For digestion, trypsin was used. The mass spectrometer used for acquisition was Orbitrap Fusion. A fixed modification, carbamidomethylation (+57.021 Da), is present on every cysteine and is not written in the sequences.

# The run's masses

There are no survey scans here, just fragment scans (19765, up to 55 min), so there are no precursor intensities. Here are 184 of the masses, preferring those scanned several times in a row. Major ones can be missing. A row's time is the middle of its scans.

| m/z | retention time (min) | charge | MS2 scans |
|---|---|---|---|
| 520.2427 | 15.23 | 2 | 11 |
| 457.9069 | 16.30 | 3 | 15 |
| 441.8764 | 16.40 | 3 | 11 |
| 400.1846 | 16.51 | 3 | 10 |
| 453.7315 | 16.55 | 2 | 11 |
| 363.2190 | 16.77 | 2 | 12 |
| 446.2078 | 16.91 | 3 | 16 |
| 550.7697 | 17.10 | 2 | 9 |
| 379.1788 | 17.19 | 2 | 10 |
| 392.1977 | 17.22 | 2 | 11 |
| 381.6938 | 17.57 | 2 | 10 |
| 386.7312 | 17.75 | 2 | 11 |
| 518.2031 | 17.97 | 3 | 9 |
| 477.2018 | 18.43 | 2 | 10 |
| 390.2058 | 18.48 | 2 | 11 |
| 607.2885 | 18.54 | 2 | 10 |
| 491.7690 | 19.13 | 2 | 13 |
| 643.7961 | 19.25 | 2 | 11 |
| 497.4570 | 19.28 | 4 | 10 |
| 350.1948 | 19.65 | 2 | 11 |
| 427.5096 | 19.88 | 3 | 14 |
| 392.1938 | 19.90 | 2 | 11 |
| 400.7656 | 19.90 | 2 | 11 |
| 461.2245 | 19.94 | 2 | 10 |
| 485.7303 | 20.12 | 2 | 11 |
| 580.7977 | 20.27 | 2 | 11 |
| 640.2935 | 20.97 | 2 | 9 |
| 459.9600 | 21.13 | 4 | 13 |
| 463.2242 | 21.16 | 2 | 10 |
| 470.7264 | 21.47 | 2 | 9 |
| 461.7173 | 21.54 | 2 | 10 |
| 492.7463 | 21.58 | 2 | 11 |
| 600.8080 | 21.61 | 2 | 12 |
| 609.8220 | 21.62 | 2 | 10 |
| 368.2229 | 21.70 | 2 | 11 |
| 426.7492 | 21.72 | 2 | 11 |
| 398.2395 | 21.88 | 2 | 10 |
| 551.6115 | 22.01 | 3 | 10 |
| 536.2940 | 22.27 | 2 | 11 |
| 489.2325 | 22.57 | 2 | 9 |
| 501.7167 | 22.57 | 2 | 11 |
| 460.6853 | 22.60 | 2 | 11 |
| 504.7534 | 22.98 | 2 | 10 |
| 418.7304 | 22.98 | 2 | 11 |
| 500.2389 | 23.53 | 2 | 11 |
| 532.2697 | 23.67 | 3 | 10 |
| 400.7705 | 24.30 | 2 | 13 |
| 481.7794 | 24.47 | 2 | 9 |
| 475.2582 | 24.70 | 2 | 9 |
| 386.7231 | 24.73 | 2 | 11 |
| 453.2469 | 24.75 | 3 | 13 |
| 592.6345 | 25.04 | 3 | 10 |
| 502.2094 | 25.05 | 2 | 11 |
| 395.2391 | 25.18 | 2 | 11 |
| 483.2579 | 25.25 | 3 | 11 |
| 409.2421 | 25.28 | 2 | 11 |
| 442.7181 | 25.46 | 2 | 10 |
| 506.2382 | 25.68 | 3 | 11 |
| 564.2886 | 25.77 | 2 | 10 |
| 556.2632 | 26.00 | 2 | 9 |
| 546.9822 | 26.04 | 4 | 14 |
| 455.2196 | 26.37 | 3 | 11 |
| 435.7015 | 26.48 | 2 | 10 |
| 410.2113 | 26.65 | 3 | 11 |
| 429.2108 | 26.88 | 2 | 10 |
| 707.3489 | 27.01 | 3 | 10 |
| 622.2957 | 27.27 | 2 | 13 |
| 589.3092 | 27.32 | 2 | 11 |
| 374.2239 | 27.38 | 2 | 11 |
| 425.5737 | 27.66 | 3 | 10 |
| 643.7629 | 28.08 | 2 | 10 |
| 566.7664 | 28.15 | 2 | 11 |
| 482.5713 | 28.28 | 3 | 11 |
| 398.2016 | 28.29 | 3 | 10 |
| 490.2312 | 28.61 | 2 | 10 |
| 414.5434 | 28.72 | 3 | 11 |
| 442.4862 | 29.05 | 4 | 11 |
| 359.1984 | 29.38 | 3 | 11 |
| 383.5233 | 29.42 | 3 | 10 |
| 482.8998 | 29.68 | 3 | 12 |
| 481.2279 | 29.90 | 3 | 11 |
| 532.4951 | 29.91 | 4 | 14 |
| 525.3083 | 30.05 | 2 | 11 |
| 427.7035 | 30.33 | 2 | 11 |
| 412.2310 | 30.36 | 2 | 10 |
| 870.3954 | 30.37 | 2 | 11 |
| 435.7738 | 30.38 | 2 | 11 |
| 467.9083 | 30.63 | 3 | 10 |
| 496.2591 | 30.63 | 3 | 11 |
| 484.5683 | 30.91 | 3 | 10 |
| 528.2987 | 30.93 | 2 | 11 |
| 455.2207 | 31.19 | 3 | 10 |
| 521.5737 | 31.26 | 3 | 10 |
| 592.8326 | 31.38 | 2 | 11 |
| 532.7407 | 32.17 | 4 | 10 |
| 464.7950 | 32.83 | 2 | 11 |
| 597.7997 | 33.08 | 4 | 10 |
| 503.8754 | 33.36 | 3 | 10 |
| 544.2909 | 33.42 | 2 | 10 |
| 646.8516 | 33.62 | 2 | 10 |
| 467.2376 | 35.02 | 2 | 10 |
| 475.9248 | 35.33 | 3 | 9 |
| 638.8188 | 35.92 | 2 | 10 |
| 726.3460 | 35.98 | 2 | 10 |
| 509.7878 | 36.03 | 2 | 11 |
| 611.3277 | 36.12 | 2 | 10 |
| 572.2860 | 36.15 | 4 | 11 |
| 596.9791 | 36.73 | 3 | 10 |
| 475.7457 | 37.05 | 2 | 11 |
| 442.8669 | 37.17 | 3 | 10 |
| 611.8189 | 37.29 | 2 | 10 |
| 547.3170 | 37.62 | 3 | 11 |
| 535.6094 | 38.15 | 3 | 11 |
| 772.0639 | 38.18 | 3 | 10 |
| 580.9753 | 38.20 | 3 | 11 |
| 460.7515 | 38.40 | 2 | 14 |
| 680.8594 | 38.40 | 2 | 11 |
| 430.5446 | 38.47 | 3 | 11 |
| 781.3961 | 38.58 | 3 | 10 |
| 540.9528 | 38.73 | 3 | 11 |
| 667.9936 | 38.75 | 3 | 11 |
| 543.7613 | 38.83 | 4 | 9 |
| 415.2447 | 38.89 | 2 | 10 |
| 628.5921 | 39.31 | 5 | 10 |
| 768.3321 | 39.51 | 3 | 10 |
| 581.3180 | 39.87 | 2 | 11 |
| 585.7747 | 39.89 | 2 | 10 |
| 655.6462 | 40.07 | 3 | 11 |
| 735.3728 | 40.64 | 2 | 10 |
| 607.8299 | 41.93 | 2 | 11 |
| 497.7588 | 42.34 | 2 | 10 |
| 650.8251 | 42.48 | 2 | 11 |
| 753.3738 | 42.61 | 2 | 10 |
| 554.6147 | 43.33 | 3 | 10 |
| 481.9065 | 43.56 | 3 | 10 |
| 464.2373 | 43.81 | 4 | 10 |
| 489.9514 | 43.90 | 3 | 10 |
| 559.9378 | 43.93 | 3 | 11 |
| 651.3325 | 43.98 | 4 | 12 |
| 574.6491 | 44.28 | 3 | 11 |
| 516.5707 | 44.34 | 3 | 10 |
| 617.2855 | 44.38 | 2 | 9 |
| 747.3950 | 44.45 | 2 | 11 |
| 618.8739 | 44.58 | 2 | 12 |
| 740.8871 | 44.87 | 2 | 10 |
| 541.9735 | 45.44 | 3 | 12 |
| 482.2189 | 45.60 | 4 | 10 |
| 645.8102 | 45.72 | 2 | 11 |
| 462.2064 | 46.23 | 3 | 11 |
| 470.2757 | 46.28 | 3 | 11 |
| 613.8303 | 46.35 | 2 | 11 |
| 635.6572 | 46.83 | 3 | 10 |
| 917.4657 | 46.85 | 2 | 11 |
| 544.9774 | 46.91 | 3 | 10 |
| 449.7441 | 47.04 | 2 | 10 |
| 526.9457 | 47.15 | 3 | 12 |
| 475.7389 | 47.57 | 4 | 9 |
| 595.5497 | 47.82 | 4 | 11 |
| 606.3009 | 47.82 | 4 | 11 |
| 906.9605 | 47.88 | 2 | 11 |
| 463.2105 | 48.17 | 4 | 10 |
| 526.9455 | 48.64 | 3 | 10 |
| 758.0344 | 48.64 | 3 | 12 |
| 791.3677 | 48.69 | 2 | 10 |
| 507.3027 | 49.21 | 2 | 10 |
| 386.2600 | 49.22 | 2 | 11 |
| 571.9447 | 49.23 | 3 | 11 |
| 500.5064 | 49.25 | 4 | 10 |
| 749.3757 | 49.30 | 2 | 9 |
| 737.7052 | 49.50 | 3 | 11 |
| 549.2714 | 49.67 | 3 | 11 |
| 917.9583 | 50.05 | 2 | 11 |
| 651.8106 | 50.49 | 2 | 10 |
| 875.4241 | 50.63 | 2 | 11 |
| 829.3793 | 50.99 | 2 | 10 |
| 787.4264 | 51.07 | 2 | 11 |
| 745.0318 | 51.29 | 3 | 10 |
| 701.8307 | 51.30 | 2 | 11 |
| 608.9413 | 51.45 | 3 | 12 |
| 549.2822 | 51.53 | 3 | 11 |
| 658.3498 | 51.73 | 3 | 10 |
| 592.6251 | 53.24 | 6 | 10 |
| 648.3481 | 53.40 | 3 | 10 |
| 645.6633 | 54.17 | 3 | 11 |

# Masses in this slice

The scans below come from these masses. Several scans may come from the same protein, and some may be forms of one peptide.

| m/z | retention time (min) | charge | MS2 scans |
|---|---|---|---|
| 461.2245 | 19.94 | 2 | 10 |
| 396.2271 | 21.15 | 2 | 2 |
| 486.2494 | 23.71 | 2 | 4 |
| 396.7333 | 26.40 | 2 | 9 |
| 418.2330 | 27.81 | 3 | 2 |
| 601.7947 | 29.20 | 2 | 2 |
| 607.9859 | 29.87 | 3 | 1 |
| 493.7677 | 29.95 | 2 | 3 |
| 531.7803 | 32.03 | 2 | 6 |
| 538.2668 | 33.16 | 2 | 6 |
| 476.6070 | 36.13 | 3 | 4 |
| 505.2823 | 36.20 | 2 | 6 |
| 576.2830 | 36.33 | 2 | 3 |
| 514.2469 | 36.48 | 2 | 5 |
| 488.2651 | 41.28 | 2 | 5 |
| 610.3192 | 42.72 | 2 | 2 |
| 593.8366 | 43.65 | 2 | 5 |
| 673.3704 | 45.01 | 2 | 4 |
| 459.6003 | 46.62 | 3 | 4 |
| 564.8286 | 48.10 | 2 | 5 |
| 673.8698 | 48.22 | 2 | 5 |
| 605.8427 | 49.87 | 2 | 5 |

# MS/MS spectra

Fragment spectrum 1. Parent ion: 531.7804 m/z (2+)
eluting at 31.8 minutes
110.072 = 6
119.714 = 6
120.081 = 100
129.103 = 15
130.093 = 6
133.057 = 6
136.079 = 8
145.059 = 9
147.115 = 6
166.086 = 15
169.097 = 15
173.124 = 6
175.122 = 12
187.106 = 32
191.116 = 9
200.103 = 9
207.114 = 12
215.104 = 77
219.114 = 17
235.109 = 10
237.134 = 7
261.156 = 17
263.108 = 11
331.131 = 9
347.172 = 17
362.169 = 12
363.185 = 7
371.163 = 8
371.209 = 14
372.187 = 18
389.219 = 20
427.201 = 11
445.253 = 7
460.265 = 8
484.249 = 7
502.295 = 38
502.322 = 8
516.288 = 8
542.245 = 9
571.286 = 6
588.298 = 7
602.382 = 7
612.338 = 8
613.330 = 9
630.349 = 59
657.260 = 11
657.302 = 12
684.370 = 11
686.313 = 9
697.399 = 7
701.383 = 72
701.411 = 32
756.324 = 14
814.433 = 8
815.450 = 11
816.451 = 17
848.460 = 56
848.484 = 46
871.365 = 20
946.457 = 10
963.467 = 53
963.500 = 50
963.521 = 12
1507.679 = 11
Candidates:
  VDFAQLQNK - confident
Fragment ions: 147.115 y(1), 261.156 y(2), 389.219 y(3), 502.295 y(4), 630.349 y(5), 701.383 y(6), 848.460 y(7), 963.500 y(8), 215.104 b(2), 362.169 b(3), 129.103 y(1)-H2O, 372.187 y(3)-NH3, 613.330 y(5)-NH3, 684.370 y(6)-NH3, 946.457 y(8)-NH3, 187.106 a(2), 191.116 int(FA-CO), 200.103 int(AQ), 219.114 int(FA), 347.172 int(FAQ), 484.249 int(QLQN), 120.081 F immonium

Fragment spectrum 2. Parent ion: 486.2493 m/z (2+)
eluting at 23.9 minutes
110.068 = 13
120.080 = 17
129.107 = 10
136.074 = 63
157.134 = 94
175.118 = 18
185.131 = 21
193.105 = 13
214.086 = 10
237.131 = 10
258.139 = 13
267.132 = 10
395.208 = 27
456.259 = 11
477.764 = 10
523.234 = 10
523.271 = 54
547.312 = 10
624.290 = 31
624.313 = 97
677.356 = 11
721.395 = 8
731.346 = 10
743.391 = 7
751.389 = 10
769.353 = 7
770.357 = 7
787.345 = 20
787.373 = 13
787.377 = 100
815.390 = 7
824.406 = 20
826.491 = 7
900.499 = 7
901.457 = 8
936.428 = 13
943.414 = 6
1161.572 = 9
Candidates:
  ALYTQGYR - confident
Fragment ions: 175.118 y(1), 395.208 y(3), 523.271 y(4), 624.313 y(5), 787.373 y(6), 185.131 b(2), 769.353 y(6)-H2O, 770.357 y(6)-NH3, 157.134 a(2), 136.074 Y immonium

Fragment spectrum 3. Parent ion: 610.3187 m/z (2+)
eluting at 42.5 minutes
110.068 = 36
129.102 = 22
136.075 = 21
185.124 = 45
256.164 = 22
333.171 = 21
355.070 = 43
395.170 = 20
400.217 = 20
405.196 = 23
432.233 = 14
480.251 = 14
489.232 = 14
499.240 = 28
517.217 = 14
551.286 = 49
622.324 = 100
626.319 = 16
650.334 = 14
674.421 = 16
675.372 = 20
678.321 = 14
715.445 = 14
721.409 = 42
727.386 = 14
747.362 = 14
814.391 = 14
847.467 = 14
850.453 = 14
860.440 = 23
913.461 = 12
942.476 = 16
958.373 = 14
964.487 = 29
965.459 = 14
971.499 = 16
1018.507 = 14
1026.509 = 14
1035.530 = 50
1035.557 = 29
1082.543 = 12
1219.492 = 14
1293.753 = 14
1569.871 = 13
Candidates:
  ALANEVAAFEGK - confident
Fragment ions: 333.171 y(3), 480.251 y(4), 551.286 y(5), 622.324 y(6), 850.453 y(8), 964.487 y(9), 1035.530 y(10), 256.164 b(3), 129.102 y(1)-H2O, 1018.507 y(10)-NH3

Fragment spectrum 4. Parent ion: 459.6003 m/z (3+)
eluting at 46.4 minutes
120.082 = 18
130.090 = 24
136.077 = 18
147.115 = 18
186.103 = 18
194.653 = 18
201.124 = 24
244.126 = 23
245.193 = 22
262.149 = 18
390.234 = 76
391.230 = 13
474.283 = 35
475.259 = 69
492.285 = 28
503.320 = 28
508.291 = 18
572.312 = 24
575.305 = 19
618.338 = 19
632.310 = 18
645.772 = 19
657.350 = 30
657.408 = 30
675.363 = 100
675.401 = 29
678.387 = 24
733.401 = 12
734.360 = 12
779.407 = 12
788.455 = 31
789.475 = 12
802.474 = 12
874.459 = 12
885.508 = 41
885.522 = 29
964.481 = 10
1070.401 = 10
Candidates:
  QLHIPLGDISVGK - confident
Fragment ions: 147.115 y(1), 390.234 y(4), 503.320 y(5), 618.338 y(6), 675.363 y(7), 788.455 y(8), 885.508 y(9), 492.285 b(4), 657.350 y(7)-H2O, 474.283 b(4)-H2O, 475.259 b(4)-NH3, 572.312 b(5)-NH3, 201.124 int(IS)

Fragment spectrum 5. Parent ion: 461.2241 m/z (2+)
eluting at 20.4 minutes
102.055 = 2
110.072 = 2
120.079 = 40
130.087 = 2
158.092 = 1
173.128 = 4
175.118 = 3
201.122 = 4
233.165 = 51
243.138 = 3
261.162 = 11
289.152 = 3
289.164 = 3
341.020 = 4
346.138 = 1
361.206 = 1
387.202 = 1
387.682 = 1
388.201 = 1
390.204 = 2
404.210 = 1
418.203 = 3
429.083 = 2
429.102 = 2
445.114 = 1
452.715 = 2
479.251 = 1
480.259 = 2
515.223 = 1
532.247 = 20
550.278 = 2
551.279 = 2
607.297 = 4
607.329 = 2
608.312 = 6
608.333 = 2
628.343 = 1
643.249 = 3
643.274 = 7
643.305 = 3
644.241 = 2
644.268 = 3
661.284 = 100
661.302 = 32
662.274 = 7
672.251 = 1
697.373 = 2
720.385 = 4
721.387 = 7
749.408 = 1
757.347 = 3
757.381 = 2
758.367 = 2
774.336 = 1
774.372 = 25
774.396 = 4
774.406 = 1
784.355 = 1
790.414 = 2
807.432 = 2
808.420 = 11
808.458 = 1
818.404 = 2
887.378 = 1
Candidates:
  FIEADNGR - probable
Fragment ions: 175.118 y(1), 532.247 y(5), 661.284 y(6), 774.372 y(7), 261.162 b(2), 390.204 b(3), 158.092 y(1)-NH3, 515.223 y(5)-NH3, 643.274 y(6)-H2O, 644.268 y(6)-NH3, 757.347 y(7)-NH3, 233.165 a(2), 452.715 precursor-NH3^2, 102.055 E immonium, 120.079 F immonium

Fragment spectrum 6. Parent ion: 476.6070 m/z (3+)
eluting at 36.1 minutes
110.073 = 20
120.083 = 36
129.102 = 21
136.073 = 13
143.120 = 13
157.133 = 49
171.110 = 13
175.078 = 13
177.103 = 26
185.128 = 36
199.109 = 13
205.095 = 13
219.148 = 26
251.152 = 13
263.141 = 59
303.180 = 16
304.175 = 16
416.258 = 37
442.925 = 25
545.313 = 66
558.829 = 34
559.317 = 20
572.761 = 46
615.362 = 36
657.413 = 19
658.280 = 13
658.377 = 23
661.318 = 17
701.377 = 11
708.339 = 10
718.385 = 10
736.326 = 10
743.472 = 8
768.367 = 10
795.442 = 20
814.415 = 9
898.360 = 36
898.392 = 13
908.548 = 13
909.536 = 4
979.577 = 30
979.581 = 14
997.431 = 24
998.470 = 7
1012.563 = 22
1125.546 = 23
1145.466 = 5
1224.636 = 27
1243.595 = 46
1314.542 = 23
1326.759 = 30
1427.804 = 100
Candidates:
  TPLHALHIELGAR - confident
Fragment ions: 303.180 y(3), 416.258 y(4), 545.313 y(5), 658.377 y(6), 795.442 y(7), 908.548 y(8), 979.577 y(9), 558.829 y(10)^2, 615.362 y(11)^2, 1326.759 y(12), 442.925 y(12)^3, 199.109 b(2), 1012.563 b(9), 171.110 a(2), 110.073 H immonium

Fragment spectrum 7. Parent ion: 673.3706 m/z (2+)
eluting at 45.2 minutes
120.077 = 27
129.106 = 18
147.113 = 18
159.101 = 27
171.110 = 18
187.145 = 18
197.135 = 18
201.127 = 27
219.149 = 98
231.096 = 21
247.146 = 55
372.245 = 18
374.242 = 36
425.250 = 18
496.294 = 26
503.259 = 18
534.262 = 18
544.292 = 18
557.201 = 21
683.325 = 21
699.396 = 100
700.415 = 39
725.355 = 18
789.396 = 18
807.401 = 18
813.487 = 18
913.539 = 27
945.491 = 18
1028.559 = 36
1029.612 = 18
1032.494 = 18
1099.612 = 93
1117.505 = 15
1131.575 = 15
Candidates:
  FVADTLPVEVAGK - confident
Fragment ions: 147.113 y(1), 374.242 y(4), 699.396 y(7), 913.539 y(9), 1028.559 y(10), 1099.612 y(11), 247.146 b(2), 534.262 b(5), 219.149 a(2)

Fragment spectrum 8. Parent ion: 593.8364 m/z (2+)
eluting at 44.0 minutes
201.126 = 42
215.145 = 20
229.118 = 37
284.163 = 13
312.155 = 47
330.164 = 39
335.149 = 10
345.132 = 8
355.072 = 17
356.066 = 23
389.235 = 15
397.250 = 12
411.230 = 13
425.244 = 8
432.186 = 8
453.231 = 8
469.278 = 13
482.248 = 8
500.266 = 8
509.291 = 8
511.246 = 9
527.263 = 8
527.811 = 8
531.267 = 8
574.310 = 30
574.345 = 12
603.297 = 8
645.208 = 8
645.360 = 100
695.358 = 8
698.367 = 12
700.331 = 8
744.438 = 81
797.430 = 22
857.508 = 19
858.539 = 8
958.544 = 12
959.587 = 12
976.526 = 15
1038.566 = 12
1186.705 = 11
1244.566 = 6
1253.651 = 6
Candidates:
  DLTLVAGQIEK - confident
Fragment ions: 389.235 y(3), 574.310 y(5), 645.360 y(6), 744.438 y(7), 857.508 y(8), 958.544 y(9), 229.118 b(2), 330.164 b(3), 500.266 y(4)-NH3, 527.811 y(10)-NH3^2, 312.155 b(3)-H2O, 425.244 b(4)-H2O, 201.126 a(2)

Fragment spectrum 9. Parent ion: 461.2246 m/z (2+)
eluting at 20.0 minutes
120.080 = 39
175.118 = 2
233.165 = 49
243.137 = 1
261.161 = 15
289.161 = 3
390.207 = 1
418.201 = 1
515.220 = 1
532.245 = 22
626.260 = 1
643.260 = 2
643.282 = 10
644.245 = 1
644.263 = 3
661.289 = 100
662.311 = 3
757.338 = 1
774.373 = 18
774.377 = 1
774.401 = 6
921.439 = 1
Same precursor as scan 5 and at about the same time. The peaks in common include scan 5's b(2), b(3), y(1), y(5), y(6) and y(7).
Candidates:
  FIEADNGR - confident
Fragment ions: 175.118 y(1), 532.245 y(5), 661.289 y(6), 774.373 y(7), 261.161 b(2), 390.207 b(3), 515.220 y(5)-NH3, 643.282 y(6)-H2O, 644.263 y(6)-NH3, 757.338 y(7)-NH3, 233.165 a(2), 921.439 precursor, 120.080 F immonium

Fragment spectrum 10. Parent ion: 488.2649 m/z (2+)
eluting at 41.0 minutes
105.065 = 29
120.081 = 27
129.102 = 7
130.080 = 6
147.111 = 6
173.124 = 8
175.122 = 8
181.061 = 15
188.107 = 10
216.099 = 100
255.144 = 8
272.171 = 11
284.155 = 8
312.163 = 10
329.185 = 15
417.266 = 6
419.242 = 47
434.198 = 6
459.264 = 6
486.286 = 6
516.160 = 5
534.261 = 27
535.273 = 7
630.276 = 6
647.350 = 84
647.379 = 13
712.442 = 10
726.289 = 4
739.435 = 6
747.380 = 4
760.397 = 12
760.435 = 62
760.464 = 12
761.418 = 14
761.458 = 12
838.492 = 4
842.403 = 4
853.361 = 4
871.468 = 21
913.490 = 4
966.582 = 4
Candidates:
  SQILDFPR - confident
Fragment ions: 175.122 y(1), 272.171 y(2), 419.242 y(3), 534.261 y(4), 647.350 y(5), 760.435 y(6), 216.099 b(2), 329.185 b(3), 255.144 y(2)-NH3, 871.468 y(7)-NH3, 188.107 a(2), 120.081 F immonium

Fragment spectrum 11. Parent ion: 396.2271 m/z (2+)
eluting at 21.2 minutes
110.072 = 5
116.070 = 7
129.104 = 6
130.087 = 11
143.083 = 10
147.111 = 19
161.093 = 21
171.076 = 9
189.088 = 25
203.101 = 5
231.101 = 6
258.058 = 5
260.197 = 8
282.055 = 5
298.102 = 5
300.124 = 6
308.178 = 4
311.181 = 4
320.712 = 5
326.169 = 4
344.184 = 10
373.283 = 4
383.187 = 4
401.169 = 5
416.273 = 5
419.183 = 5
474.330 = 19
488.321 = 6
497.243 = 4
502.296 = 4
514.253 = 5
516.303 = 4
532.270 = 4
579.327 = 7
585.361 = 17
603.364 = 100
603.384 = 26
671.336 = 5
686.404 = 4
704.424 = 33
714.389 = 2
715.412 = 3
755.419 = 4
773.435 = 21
Candidates:
  STETLLK - confident
Fragment ions: 147.111 y(1), 260.197 y(2), 373.283 y(3), 474.330 y(4), 603.364 y(5), 704.424 y(6), 189.088 b(2), 419.183 b(4), 532.270 b(5), 129.104 y(1)-H2O, 130.087 y(1)-NH3, 585.361 y(5)-H2O, 686.404 y(6)-H2O, 171.076 b(2)-H2O, 300.124 b(3)-H2O, 401.169 b(4)-H2O, 514.253 b(5)-H2O, 161.093 a(2), 344.184 int(ETL)

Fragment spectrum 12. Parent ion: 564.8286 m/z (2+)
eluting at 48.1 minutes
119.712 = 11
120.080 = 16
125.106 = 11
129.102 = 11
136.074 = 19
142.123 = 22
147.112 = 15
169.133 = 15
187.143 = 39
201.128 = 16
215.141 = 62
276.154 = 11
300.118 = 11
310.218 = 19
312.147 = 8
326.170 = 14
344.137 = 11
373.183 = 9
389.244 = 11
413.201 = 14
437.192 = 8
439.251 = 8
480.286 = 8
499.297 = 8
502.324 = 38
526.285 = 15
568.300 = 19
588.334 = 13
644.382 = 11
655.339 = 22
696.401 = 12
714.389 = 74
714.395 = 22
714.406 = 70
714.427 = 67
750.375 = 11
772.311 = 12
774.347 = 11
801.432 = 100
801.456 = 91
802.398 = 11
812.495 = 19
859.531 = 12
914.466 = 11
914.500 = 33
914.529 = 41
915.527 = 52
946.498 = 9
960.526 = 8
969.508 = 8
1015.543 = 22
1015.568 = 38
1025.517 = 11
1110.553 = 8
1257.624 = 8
Candidates:
  LTISPDLLEK - confident
Fragment ions: 147.112 y(1), 276.154 y(2), 389.244 y(3), 502.324 y(4), 714.406 y(6), 801.432 y(7), 914.529 y(8), 1015.568 y(9), 215.141 b(2), 129.102 y(1)-H2O, 696.401 y(6)-H2O, 310.218 b(3)-H2O, 187.143 a(2), 300.118 int(SPD), 326.170 int(PDL), 413.201 int(ISPD), 568.300 int(PDLLE)

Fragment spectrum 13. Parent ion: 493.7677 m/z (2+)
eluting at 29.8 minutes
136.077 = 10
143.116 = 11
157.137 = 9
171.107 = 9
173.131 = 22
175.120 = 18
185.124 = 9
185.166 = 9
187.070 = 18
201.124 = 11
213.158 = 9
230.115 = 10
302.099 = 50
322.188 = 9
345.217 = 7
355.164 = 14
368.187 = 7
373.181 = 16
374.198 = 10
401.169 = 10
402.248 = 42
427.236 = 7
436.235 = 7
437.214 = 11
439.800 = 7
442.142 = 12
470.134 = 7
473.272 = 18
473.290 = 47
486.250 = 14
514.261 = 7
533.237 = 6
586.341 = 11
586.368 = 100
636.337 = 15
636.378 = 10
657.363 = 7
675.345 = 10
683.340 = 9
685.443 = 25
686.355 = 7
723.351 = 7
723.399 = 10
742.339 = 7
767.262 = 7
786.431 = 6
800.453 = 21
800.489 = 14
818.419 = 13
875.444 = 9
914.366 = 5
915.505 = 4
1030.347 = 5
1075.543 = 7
Candidates:
  ADDVLAGAVR - confident
Fragment ions: 175.120 y(1), 402.248 y(4), 473.290 y(5), 586.368 y(6), 685.443 y(7), 800.453 y(8), 915.505 y(9), 187.070 b(2), 302.099 b(3), 401.169 b(4), 514.261 b(5)

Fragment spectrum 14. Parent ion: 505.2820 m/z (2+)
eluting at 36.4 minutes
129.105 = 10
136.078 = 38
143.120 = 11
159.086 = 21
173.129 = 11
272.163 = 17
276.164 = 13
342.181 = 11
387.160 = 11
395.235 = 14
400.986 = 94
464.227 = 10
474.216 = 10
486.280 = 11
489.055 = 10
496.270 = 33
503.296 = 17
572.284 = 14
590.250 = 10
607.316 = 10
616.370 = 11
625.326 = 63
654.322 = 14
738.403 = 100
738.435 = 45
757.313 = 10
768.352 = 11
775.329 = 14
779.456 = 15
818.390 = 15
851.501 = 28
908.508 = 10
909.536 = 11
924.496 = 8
Candidates:
  TGIIETTFK - confident
Fragment ions: 395.235 y(3), 496.270 y(4), 625.326 y(5), 738.403 y(6), 851.501 y(7), 908.508 y(8), 272.163 b(3), 129.105 y(1)-H2O, 607.316 y(5)-H2O

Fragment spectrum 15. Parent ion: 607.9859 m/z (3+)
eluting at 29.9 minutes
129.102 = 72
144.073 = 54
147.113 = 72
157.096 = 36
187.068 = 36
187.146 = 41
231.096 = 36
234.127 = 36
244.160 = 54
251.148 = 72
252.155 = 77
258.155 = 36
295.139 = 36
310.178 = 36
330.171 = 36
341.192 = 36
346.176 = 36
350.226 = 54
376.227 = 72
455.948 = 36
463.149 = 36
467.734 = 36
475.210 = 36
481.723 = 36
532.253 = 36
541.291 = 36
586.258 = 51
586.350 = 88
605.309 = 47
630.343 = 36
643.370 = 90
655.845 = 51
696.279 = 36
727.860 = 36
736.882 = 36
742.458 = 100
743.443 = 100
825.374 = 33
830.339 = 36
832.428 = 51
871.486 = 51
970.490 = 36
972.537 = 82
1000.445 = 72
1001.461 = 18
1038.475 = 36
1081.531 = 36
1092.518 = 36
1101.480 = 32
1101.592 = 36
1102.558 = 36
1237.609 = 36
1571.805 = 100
Candidates:
  LHVFHSETEVGPITQK - confident
Fragment ions: 147.113 y(1), 586.350 y(5), 643.370 y(6), 742.458 y(7), 871.486 y(8), 972.537 y(9), 1101.592 y(10), 736.882 y(13)^2, 1571.805 y(14), 251.148 b(2), 350.226 b(3), 129.102 y(1)-H2O, 727.860 y(13)-H2O^2

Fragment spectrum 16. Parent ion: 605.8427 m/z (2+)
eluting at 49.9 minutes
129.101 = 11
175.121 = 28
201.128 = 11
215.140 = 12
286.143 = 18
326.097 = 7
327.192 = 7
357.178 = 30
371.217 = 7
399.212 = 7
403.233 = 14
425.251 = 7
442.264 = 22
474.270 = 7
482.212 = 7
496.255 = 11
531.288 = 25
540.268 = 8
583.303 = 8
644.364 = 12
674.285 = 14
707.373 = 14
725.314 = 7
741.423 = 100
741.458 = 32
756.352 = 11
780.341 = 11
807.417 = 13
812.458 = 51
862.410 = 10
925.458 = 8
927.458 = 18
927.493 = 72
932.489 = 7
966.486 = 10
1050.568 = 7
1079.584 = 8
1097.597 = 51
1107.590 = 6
Candidates:
  LGLDAPLGAIDR - confident
Fragment ions: 175.121 y(1), 403.233 y(3), 474.270 y(4), 531.288 y(5), 644.364 y(6), 741.423 y(7), 371.217 y(7)^2, 812.458 y(8), 927.493 y(9), 1097.597 y(11), 1079.584 y(11)-H2O, 286.143 int(GLD), 357.178 int(GLDA)

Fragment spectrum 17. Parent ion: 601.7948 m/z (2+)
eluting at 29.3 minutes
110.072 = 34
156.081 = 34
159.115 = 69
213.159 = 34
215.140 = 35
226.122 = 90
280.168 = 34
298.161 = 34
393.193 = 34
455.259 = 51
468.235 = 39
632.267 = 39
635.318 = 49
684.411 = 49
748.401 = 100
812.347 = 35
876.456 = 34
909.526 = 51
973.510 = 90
Candidates:
  NDPQLELAM(+15.99)R - confident
Fragment ions: 393.193 y(3), 635.318 y(5), 748.401 y(6), 876.456 y(7), 973.510 y(8)

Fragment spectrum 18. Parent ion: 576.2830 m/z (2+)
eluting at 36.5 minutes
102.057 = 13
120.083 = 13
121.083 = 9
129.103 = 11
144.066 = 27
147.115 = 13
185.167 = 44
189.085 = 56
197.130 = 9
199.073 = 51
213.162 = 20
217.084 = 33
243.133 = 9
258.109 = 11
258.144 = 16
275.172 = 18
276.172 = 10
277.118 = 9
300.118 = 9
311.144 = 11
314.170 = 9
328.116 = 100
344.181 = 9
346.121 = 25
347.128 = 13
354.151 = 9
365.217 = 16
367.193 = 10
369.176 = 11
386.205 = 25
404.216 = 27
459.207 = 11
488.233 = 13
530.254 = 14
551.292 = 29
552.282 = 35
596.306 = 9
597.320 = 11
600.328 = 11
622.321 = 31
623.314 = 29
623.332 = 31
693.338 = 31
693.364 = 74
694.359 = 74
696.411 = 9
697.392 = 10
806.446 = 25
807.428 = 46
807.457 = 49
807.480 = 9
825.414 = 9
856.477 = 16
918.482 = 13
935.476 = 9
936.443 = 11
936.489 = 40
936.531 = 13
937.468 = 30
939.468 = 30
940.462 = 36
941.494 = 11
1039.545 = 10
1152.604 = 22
Candidates:
  DTELAAFEQK - confident
Fragment ions: 147.115 y(1), 275.172 y(2), 404.216 y(3), 551.292 y(4), 622.321 y(5), 693.364 y(6), 806.446 y(7), 935.476 y(8), 217.084 b(2), 346.121 b(3), 459.207 b(4), 530.254 b(5), 129.103 y(1)-H2O, 258.144 y(2)-NH3, 386.205 y(3)-H2O, 199.073 b(2)-H2O, 328.116 b(3)-H2O, 189.085 a(2), 344.181 int(TEL), 102.057 E immonium, 120.083 F immonium

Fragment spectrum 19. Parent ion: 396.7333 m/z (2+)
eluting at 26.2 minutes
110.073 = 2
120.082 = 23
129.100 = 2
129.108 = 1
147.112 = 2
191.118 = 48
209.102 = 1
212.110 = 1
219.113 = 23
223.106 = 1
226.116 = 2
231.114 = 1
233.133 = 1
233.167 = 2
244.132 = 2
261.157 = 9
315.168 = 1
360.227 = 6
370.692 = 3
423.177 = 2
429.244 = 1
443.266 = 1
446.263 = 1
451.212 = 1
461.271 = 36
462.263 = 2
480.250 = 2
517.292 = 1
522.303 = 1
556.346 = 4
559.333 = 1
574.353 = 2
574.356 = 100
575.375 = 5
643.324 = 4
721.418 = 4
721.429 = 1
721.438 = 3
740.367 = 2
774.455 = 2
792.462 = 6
Candidates:
  AFITVNK - confident
Fragment ions: 147.112 y(1), 261.157 y(2), 360.227 y(3), 461.271 y(4), 574.356 y(5), 721.429 y(6), 219.113 b(2), 244.132 y(2)-NH3, 443.266 y(4)-H2O, 556.346 y(5)-H2O, 191.118 a(2), 792.462 precursor, 315.168 int(TVN), 120.082 F immonium

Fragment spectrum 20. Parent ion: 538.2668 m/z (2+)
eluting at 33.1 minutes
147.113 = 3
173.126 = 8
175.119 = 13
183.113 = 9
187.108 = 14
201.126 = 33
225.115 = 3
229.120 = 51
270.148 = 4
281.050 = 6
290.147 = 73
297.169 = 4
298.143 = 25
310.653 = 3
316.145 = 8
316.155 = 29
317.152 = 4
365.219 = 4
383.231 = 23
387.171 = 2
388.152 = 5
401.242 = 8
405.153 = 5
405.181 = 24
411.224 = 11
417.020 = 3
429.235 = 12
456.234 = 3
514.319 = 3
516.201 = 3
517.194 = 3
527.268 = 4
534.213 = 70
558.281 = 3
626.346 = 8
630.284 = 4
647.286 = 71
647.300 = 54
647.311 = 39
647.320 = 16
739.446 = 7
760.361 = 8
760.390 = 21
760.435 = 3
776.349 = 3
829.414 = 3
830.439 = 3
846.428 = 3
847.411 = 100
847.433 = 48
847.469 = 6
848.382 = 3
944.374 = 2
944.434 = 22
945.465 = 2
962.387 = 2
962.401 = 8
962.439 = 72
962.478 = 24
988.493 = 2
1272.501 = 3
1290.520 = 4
Candidates:
  LDSIELDDR - confident
Fragment ions: 175.119 y(1), 290.147 y(2), 647.300 y(5), 760.390 y(6), 847.411 y(7), 962.439 y(8), 229.120 b(2), 316.155 b(3), 429.235 b(4), 558.281 b(5), 388.152 y(3)-NH3, 630.284 y(5)-NH3, 829.414 y(7)-H2O, 944.434 y(8)-H2O, 298.143 b(3)-H2O, 411.224 b(4)-H2O, 201.126 a(2), 401.242 a(4)

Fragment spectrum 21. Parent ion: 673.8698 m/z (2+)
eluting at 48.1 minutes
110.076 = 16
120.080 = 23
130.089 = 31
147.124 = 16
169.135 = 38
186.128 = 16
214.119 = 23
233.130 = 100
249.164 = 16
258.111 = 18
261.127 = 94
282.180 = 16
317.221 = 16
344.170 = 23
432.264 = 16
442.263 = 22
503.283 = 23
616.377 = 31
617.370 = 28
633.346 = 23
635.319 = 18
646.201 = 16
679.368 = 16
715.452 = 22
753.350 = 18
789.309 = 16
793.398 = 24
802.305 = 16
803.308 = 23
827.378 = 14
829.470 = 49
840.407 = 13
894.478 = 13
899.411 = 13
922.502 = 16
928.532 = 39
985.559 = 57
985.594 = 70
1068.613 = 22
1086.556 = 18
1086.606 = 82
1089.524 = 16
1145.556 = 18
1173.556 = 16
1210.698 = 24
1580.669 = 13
Candidates:
  M(+15.99)LTGVNVLADAVK - confident
Fragment ions: 317.221 y(3), 503.283 y(5), 616.377 y(6), 829.470 y(8), 928.532 y(9), 985.559 y(10), 1086.606 y(11), 261.127 b(2), 130.089 y(1)-NH3, 1068.613 y(11)-H2O, 344.170 b(3)-H2O, 233.130 a(2), 214.119 int(VN)

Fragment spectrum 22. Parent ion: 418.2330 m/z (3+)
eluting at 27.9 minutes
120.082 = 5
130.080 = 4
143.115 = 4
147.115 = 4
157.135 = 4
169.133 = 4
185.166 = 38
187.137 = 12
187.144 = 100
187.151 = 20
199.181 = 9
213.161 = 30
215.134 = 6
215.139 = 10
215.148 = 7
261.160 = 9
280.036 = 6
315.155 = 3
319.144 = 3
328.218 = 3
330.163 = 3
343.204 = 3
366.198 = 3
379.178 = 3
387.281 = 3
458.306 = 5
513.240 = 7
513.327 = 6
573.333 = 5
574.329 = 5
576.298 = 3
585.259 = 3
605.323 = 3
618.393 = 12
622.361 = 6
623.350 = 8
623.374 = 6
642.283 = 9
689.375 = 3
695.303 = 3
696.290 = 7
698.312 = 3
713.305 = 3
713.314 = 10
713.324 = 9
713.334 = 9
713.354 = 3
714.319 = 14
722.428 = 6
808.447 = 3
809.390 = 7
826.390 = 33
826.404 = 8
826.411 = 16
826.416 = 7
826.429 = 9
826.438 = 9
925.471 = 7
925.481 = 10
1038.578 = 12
Candidates:
  TILVIAEHDNK - confident
Fragment ions: 147.115 y(1), 261.160 y(2), 513.240 y(4), 642.283 y(5), 713.324 y(6), 826.404 y(7), 925.471 y(8), 1038.578 y(9), 215.139 b(2), 328.218 b(3), 695.303 y(6)-H2O, 696.290 y(6)-NH3, 809.390 y(7)-NH3, 187.144 a(2)

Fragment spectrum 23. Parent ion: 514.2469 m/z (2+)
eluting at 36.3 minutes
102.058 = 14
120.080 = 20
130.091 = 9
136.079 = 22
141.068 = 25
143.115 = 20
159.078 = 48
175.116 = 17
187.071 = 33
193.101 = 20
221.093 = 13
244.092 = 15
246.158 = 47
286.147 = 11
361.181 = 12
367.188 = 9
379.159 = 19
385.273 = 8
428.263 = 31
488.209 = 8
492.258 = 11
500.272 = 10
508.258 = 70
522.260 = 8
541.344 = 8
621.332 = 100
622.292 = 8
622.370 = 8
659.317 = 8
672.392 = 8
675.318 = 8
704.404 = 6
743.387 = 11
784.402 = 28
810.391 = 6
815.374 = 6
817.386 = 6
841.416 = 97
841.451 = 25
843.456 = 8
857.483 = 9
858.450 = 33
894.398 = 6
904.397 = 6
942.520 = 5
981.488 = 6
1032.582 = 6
Candidates:
  GEGYLFDAR - confident
Fragment ions: 175.116 y(1), 246.158 y(2), 361.181 y(3), 508.258 y(4), 621.332 y(5), 784.402 y(6), 841.416 y(7), 187.071 b(2), 244.092 b(3), 159.078 a(2), 221.093 int(GY), 120.080 F immonium

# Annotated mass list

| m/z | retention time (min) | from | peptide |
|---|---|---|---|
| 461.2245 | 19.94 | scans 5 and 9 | FIEADNGR |
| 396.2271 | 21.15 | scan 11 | STETLLK |
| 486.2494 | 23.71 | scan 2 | ALYTQGYR |
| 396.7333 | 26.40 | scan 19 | AFITVNK |
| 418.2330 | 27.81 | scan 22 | TILVIAEHDNK |
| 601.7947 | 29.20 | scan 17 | NDPQLELAM(+15.99)R |
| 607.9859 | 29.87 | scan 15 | LHVFHSETEVGPITQK |
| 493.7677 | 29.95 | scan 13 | ADDVLAGAVR |
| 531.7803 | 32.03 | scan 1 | VDFAQLQNK |
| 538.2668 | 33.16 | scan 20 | LDSIELDDR |
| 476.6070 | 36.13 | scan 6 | TPLHALHIELGAR |
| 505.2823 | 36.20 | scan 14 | TGIIETTFK |
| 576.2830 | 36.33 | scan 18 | DTELAAFEQK |
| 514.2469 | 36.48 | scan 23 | GEGYLFDAR |
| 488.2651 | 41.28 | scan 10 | SQILDFPR |
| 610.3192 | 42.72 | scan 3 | ALANEVAAFEGK |
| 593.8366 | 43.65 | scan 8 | DLTLVAGQIEK |
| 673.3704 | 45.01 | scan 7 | FVADTLPVEVAGK |
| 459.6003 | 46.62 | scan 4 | QLHIPLGDISVGK |
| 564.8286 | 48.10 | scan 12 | LTISPDLLEK |
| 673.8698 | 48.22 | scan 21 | M(+15.99)LTGVNVLADAVK |
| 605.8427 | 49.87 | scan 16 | LGLDAPLGAIDR |